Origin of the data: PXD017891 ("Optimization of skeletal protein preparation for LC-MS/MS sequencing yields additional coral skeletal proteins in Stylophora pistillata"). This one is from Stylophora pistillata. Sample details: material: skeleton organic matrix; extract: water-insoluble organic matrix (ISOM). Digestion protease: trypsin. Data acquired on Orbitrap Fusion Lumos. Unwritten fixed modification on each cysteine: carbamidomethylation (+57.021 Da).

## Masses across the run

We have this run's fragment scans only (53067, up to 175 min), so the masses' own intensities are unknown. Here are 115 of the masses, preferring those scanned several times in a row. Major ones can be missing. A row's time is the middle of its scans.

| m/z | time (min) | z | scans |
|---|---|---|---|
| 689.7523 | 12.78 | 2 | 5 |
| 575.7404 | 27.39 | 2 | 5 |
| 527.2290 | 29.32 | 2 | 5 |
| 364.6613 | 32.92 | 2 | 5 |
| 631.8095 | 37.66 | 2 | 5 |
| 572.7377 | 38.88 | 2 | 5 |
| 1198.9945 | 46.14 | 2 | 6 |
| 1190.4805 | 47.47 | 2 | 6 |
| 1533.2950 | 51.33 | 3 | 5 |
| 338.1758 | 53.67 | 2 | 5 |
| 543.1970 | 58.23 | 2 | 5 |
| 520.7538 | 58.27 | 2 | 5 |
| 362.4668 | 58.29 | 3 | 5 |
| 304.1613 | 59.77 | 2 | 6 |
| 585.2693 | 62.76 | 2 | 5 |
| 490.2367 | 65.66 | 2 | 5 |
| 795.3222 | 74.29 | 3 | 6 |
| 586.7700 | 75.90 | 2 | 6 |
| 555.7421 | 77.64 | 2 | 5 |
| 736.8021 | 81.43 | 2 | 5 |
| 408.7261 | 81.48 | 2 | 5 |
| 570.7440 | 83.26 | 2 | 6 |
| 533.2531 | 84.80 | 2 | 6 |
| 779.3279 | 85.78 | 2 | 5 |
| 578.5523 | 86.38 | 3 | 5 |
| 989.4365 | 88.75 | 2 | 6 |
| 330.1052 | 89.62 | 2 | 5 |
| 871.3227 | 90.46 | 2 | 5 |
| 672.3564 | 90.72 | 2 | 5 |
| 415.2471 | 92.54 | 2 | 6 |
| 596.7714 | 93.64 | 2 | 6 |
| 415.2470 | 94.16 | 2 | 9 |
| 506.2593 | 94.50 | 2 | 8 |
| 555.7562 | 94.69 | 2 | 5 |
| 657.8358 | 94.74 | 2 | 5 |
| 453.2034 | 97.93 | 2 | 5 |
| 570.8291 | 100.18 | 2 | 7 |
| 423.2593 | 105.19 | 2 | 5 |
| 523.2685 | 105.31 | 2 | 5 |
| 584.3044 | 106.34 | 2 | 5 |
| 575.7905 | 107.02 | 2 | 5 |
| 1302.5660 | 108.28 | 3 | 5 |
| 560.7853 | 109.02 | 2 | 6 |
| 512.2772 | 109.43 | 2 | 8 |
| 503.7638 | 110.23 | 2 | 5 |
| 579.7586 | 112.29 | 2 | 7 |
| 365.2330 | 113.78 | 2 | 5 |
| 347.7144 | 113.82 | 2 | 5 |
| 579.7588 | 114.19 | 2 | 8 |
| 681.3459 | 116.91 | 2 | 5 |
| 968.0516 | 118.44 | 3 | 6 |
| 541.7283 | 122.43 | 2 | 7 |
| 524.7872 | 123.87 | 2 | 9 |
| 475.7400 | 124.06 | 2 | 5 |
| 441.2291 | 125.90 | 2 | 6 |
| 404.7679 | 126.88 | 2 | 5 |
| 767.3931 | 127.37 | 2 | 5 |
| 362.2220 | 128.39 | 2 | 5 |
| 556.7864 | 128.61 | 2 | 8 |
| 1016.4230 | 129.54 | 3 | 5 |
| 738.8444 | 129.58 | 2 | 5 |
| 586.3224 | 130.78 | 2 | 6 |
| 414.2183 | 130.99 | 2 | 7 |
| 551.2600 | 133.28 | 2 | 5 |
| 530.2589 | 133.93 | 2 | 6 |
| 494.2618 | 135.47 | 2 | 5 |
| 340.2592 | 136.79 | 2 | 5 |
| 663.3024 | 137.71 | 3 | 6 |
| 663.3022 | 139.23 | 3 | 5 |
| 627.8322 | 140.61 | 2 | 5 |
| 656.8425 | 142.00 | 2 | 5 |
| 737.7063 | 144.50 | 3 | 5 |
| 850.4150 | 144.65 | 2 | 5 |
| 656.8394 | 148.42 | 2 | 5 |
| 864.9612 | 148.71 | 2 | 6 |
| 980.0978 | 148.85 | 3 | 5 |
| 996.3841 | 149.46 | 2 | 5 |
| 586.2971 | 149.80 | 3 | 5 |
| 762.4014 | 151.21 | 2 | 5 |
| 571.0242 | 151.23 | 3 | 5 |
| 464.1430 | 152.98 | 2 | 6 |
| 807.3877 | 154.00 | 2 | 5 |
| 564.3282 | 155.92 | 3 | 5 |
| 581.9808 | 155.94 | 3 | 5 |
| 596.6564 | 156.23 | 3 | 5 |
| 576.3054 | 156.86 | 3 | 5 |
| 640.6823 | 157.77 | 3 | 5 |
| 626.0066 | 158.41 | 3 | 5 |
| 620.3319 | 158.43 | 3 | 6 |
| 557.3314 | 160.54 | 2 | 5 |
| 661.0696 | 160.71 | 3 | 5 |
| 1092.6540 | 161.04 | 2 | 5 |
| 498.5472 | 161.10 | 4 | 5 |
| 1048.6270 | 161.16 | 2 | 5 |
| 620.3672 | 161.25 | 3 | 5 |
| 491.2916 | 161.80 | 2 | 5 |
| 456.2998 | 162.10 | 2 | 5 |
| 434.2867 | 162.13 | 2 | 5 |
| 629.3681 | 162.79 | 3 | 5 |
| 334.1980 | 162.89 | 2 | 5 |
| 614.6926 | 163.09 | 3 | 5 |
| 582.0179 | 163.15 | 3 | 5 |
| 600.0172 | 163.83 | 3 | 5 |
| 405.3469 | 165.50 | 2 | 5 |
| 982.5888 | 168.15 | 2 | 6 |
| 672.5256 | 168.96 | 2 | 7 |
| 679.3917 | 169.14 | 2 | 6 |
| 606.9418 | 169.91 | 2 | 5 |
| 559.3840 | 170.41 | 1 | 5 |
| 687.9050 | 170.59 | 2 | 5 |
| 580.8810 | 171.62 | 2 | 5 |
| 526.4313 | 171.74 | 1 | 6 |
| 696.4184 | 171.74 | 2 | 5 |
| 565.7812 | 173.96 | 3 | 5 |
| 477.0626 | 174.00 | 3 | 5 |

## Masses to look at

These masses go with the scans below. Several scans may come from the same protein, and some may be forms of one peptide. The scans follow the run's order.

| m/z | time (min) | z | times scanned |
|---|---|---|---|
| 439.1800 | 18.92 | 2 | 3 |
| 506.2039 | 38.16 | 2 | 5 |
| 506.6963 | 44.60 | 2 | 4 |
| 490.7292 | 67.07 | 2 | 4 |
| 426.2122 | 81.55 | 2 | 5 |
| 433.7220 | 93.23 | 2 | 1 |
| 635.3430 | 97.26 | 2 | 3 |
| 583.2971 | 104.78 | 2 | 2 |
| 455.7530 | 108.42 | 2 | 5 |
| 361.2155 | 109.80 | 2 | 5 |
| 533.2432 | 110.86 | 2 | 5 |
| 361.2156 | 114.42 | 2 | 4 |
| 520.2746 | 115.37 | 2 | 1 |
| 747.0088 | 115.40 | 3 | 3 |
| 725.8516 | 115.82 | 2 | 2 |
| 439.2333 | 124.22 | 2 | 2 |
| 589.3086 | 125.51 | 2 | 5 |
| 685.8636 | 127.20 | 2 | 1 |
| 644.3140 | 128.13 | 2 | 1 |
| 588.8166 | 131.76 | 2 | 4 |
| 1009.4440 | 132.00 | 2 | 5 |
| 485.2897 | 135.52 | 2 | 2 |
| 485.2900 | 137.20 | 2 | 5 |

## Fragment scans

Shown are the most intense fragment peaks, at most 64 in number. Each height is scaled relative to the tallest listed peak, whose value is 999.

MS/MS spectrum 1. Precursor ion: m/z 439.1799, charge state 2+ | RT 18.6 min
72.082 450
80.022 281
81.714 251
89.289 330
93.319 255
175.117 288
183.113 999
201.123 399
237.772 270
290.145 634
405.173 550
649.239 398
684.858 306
Peak assignments:
72.08  imm. V
175.12  y1
201.12  a2
290.15  y2
405.17  y3
649.24  y5
Possible peptides:
1. EVDEDDR (firm)

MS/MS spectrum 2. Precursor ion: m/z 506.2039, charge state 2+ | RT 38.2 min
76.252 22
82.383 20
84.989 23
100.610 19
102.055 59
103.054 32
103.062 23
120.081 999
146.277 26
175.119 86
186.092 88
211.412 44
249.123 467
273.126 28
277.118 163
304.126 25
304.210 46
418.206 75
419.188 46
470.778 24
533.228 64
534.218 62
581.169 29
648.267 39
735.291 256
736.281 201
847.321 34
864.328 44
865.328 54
Peak assignments:
102.06  imm. E
120.08  imm. F
175.12  y1
249.12  a2
277.12  b2
418.21  y3
533.23  y4
648.27  y5
735.29  y6
847.32  y7-NH3
864.33  y7
Possible peptides:
1. FESDDNER (firm)

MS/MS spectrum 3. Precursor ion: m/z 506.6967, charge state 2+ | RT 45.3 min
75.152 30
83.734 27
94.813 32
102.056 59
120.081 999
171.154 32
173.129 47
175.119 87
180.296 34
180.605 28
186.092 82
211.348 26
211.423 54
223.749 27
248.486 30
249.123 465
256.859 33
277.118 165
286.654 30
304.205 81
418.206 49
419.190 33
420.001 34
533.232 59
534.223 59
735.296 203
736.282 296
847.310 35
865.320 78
Compared with scan 2, the neutral mass is about 0.99 Da heavier. Recurring here: scan 2's b2 and y1. Moved by the same mass: that scan's y3 to 419.19, y4 to 534.22, y6 to 736.28, y7 to 865.32.
Peak assignments:
102.06  imm. E
120.08  imm. F
175.12  y1
249.12  a2
277.12  b2
419.19  y3
534.22  y4
736.28  y6
847.31  y7-H2O
865.32  y7
Possible peptides:
1. FESDDN[Deamidated]ER (tentative)

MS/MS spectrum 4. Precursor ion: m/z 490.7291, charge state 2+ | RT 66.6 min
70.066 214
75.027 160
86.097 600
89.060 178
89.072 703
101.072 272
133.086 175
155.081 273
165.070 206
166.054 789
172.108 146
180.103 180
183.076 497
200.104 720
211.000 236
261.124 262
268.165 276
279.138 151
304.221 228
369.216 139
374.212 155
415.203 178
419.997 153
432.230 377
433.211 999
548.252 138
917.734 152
Peak assignments:
70.07  imm. P
86.10  imm. L/I
101.07  imm. Q
155.08  internal PG
166.05  y1
172.11  a2
183.08  b2-NH3
200.10  b2
268.17  internal PGL
279.14  y2
369.22  y4-CH4SO
415.20  y4-H2O
433.21  y4
548.25  b6
Possible peptides:
1. AQYGGAPGLM[Oxidation] (fair)

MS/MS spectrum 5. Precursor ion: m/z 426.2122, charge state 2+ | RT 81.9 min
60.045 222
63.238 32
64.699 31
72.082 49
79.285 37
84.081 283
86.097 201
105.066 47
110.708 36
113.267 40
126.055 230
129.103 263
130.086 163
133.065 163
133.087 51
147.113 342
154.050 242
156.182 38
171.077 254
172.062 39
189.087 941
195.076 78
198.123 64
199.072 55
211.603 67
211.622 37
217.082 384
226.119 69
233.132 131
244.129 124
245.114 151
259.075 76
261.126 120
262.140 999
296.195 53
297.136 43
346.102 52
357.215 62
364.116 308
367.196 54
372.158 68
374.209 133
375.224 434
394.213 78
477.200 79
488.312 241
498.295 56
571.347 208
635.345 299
Peak assignments:
60.05  imm. S
72.08  imm. V
84.08  imm. K-NH3
86.10  imm. L/I
129.10  y1-H2O
130.09  y1-NH3
147.11  y1
259.08  b2-H2O
357.22  y3-H2O
364.12  b3
375.22  y3
394.21  parent-CH4SO(2+)
477.20  b4
488.31  y4
Possible peptides:
1. M[Oxidation]ESLEVK (good)

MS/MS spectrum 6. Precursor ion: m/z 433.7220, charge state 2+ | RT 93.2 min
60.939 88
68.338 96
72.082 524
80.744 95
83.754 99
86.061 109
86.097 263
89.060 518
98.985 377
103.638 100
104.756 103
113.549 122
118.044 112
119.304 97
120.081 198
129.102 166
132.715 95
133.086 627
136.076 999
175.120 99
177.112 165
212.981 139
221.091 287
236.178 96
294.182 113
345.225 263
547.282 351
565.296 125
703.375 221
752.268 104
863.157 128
Peak assignments:
72.08  imm. V
86.10  imm. L/I
136.08  imm. Y
175.12  y1
221.09  b2
345.23  y3
547.28  y5
703.38  y7
Possible peptides:
1. YGVSDGIR (good)

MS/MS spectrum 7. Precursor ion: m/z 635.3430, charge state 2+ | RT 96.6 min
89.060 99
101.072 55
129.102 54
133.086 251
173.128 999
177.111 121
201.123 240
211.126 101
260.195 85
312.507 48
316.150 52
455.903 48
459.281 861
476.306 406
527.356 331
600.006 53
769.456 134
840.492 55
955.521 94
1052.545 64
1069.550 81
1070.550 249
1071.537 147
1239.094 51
Peak assignments:
101.07  imm. Q
129.10  y1-H2O
173.13  a2
201.12  b2
260.20  y2
316.15  b3
527.36  y5
769.46  y7
840.49  y8
1052.55  y10-NH3
Possible peptides:
1. TVDNANQPGLLK (firm)

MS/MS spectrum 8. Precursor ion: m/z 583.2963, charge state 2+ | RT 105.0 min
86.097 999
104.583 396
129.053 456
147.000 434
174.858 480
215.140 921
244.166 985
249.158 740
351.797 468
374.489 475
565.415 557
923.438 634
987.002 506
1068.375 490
Peak assignments: no assignments
Possible peptides: unidentified

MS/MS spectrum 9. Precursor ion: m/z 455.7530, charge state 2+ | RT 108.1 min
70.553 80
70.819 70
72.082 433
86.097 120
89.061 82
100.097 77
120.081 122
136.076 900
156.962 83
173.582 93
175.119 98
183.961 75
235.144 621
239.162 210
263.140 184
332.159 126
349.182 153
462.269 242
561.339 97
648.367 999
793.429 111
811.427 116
Peak assignments:
72.08  imm. V
86.10  imm. L/I
136.08  imm. Y
175.12  y1
235.14  a2
263.14  b2
332.16  b3-H2O
349.18  y3
462.27  y4
561.34  y5
648.37  y6
793.43  y7-H2O
811.43  y7
Possible peptides:
1. VYSVLSSR (firm)

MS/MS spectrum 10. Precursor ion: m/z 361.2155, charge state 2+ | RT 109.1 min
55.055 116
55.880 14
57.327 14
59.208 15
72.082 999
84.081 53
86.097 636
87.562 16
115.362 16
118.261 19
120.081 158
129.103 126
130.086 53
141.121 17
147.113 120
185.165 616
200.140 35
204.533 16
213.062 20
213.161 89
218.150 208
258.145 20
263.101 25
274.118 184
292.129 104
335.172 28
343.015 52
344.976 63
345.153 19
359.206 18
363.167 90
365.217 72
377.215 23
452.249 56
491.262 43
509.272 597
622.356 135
Peak assignments:
72.08  imm. V
84.08  imm. K-NH3
86.10  imm. L/I
120.08  imm. F
129.10  y1-H2O
130.09  y1-NH3
147.11  y1
185.17  a2
200.14  y2-H2O
213.16  b2
218.15  y2
258.15  internal LGS
274.12  internal GSF-H2O
292.13  internal GSF
363.17  internal GSFA
365.22  y3
452.25  y4
491.26  y5-H2O
509.27  y5
622.36  y6
Possible peptides:
1. VLGSFAK (firm)

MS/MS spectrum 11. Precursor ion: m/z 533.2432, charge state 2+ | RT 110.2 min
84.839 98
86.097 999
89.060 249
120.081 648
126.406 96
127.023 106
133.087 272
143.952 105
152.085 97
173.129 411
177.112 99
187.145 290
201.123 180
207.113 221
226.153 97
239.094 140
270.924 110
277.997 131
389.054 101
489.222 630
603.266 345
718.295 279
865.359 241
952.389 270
Peak assignments:
86.10  imm. L/I
120.08  imm. F
173.13  a2
201.12  b2
489.22  y4
603.27  y5
718.30  y6
865.36  y7
952.39  y8
Possible peptides:
1. ISFDNPCGR (firm)

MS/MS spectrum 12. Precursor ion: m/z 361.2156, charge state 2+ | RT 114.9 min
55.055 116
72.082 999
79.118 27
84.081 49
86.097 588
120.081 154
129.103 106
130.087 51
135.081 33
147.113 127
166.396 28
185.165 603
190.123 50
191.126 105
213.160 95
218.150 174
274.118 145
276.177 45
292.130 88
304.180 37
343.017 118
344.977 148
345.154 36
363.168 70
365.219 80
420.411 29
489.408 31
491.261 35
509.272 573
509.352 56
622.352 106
The same precursor as scan 10, but 6 min later. The peaks in common include scan 10's b2, y1, y2, y3, y5 and y6.
Peak assignments:
72.08  imm. V
84.08  imm. K-NH3
86.10  imm. L/I
120.08  imm. F
129.10  y1-H2O
130.09  y1-NH3
147.11  y1
185.17  a2
213.16  b2
218.15  y2
274.12  internal GSF-H2O
292.13  internal GSF
363.17  internal GSFA
365.22  y3
491.26  y5-H2O
509.27  y5
622.35  y6
Possible peptides:
1. VLGSFAK (firm)

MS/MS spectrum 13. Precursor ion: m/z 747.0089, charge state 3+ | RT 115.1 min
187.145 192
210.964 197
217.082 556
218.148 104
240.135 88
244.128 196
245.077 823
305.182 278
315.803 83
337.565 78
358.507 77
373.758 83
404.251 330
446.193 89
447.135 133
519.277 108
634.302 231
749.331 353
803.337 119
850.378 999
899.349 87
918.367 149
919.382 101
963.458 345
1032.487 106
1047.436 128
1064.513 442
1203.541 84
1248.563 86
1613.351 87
Peak assignments:
217.08  a2
245.08  b2
446.19  b7(2+)
Possible peptides:
1. DEKKENM[Oxidation]PSNTMDISEQPK as its M+2 isotope (speculative)
2. DEKKENMPSNTMDISEQP[Oxidation]K as its M+2 isotope (speculative)
3. DEKKENMPSNTM[Oxidation]DISEQPK as its M+2 isotope (speculative)
Too few site-determining ions to place the modification firmly.

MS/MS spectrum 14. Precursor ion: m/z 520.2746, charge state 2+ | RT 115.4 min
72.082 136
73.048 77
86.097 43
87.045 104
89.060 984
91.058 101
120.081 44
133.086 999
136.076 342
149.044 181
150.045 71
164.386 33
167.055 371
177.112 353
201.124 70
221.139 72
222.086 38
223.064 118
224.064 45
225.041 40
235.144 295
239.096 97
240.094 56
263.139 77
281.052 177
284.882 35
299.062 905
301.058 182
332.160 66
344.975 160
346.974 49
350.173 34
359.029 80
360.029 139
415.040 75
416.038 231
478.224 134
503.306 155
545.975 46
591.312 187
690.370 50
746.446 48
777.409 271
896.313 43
Compared with scan 9, the neutral mass is about 129.04 Da heavier. Shared peaks include scan 9's b2. Moved by the same mass: scan 9's y3 to 478.22 (y4 here), y4 to 591.31 (y5 here), y5 to 690.37 (y6 here), y6 to 777.41 (y7 here).
Peak assignments:
72.08  imm. V
86.10  imm. L/I
136.08  imm. Y
235.14  a2
263.14  b2
332.16  b3-H2O
350.17  b3
478.22  y4
591.31  y5
690.37  y6
777.41  y7
Possible peptides:
1. VYSVLSSRE (firm)

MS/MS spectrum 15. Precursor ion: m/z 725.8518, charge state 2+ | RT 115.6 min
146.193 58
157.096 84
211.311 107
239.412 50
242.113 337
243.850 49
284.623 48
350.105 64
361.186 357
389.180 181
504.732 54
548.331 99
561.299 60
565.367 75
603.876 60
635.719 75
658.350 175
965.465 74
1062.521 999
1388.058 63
Peak assignments:
157.10  a2
242.11  b3
361.19  a4
389.18  b4
561.30  y5
658.35  y6
965.47  y9
1062.52  y10
Possible peptides:
1. SPGFPGSYPPSTTR (good)

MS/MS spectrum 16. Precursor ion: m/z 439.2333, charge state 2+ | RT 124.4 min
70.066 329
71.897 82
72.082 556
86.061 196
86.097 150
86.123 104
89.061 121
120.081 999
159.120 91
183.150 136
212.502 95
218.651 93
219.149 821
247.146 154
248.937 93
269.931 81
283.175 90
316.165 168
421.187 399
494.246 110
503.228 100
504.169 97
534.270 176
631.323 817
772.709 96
Peak assignments:
70.07  imm. P
72.08  imm. V
86.10  imm. L/I
120.08  imm. F
219.15  a2
247.15  b2
316.17  y6(2+)
421.19  y4
534.27  y5
631.32  y6
Possible peptides:
1. VFPLCGGK (tentative)

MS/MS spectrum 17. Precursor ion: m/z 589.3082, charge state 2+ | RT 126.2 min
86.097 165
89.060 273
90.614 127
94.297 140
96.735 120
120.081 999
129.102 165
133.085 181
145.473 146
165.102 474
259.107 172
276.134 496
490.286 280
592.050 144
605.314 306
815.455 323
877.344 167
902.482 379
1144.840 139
Peak assignments:
86.10  imm. L/I
120.08  imm. F
129.10  y1-H2O
259.11  b2-NH3
276.13  b2
490.29  y4
605.31  y5
815.46  y7
902.48  y8
Possible peptides:
1. FQSPIN[Deamidated]IETK (good)

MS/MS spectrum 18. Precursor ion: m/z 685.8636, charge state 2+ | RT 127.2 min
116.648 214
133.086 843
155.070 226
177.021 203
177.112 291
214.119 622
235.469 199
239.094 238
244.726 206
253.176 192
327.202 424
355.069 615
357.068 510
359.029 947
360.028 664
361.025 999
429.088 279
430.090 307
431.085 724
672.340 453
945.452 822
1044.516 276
Peak assignments:
214.12  b2
327.20  b3
672.34  y6
945.45  y8
1044.52  y9
Possible peptides:
1. VNLVCLPQQGSR (good)

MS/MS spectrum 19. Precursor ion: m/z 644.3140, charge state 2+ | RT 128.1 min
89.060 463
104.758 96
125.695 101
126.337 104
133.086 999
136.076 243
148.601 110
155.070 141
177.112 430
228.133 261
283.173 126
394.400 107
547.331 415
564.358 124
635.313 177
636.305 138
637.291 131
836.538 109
Peak assignments:
136.08  imm. Y
228.13  b2
635.31  y5
Possible peptides:
1. LNYLM[Oxidation]PYNNK as its M+2 isotope (speculative)

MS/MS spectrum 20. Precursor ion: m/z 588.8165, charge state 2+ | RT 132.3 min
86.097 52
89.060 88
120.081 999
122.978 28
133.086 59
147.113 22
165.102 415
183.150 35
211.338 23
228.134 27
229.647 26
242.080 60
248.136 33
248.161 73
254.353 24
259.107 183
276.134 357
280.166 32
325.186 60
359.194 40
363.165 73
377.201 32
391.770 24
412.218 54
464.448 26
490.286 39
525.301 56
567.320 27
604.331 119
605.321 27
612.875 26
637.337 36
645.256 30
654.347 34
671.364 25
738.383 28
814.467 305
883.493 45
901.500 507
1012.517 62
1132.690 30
Against scan 17, this peptide measures about 0.98 Da lighter. Recurring here: scan 17's b2 and y4. Moved by the same mass: that scan's y5 to 604.33, y7 to 814.47, y8 to 901.50.
Peak assignments:
86.10  imm. L/I
120.08  imm. F
147.11  y1
228.13  internal IN
248.14  a2
248.16  y2
259.11  b2-NH3
276.13  b2
325.19  internal PIN
359.19  y3-H2O
363.17  b3
377.20  y3
412.22  internal SPIN
490.29  y4
604.33  y5
814.47  y7
883.49  y8-H2O
901.50  y8
1012.52  b9-H2O
Possible peptides:
1. FQSPINIETK (firm)

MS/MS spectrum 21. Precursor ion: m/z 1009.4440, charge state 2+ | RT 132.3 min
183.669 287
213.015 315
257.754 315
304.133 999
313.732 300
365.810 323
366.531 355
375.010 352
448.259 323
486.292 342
Peak assignments:
304.13  b3
448.26  y4
Possible peptides:
1. GVM[Oxidation]IDGDEYTTM[Oxidation]PQGFPK (tentative)

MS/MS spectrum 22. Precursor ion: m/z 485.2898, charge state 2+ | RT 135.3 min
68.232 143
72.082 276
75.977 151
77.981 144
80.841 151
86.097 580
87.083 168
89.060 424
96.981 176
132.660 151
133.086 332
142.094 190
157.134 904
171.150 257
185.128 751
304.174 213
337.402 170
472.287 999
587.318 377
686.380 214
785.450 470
Peak assignments:
72.08  imm. V
86.10  imm. L/I
157.13  a2
185.13  b2
472.29  y4
587.32  y5
686.38  y6
785.45  y7
Possible peptides:
1. AIVVDPLSR (firm)

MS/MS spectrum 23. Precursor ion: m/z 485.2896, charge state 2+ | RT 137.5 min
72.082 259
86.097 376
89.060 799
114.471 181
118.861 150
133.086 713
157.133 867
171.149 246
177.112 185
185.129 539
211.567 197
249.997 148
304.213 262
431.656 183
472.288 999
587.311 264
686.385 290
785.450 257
The same precursor as scan 22, but 2 min later. The peaks in common include that scan's b2, y4, y5, y6 and y7.
Peak assignments:
72.08  imm. V
86.10  imm. L/I
157.13  a2
185.13  b2
472.29  y4
587.31  y5
686.39  y6
785.45  y7
Possible peptides:
1. AIVVDPLSR (firm)

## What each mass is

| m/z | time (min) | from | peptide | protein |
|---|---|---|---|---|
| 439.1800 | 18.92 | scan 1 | EVDEDDR | Uncharacterized protein (A0A2B4SRX6) |
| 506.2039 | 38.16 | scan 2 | FESDDNER | Uncharacterized protein (A0A2B4SRX6) |
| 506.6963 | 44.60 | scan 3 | FESDDN[Deamidated]ER (uncertain) | Uncharacterized protein (A0A2B4SRX6), if the peptide is right |
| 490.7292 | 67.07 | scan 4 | AQYGGAPGLM[Oxidation] (uncertain) | CA2, if the peptide is right |
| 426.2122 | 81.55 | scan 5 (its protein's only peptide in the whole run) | M[Oxidation]ESLEVK | Pkd1l2 (rests on one peptide) |
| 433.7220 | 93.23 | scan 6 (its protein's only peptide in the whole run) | YGVSDGIR | Uncharacterized protein (A0A2B4RD40) (rests on one peptide) |
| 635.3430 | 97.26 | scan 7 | TVDNANQPGLLK | CUB domain-containing protein (A0A2B4SXD0) |
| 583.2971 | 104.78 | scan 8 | not assigned | - |
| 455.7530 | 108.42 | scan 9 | VYSVLSSR | CA2 |
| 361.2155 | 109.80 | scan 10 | VLGSFAK | CA2 |
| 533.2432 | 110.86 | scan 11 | ISFDNPCGR | CA2 |
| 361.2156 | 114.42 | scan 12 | VLGSFAK | CA2 |
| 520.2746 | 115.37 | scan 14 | VYSVLSSRE | CA2 |
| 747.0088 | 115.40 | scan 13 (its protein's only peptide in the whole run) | DEKKENM[Oxidation]PSNTMDISEQPK as its M+2 isotope (only a guess) | Irx4, if the peptide is right (rests on one peptide) |
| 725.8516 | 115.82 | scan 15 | SPGFPGSYPPSTTR | CUB domain-containing protein (A0A2B4SXD0) |
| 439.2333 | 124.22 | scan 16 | VFPLCGGK (uncertain) | CA2, if the peptide is right |
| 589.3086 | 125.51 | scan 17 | FQSPIN[Deamidated]IETK | CA2 |
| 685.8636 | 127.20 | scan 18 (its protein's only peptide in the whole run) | VNLVCLPQQGSR | TMPRSS9 (rests on one peptide) |
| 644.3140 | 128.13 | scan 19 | LNYLM[Oxidation]PYNNK as its M+2 isotope (only a guess) | CA2, if the peptide is right |
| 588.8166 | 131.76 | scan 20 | FQSPINIETK | CA2 |
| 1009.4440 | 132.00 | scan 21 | GVM[Oxidation]IDGDEYTTM[Oxidation]PQGFPK (uncertain) | Uncharacterized protein (A0A2B4SRX6), if the peptide is right |
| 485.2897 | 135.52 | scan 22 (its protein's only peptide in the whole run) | AIVVDPLSR | LRP8 (rests on one peptide) |
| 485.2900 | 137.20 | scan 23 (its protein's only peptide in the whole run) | AIVVDPLSR | LRP8 (rests on one peptide) |

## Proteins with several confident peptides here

- Scans 1 and 2: 2 peptides of Uncharacterized protein (AWC38_SpisGene3547, A0A2B4SRX6). These scans cover residues 276-282 and 344-351 of its 407 residues. Scans 3 and 21 may belong here too.
- Scans 7 and 15: 2 peptides of CUB domain-containing protein (AWC38_SpisGene1633, A0A2B4SXD0). These scans cover residues 28-39 and 152-165 of its 330 residues.
- Scans 9, 10, 11, 12, 14, 17 and 20: 5 peptides of carbonic anhydrase (CA2, C0IX24). These scans cover residues 43-52, 64-72, 175-181 and 308-316 of its 316 residues. Scans 4, 16 and 19 may belong here too.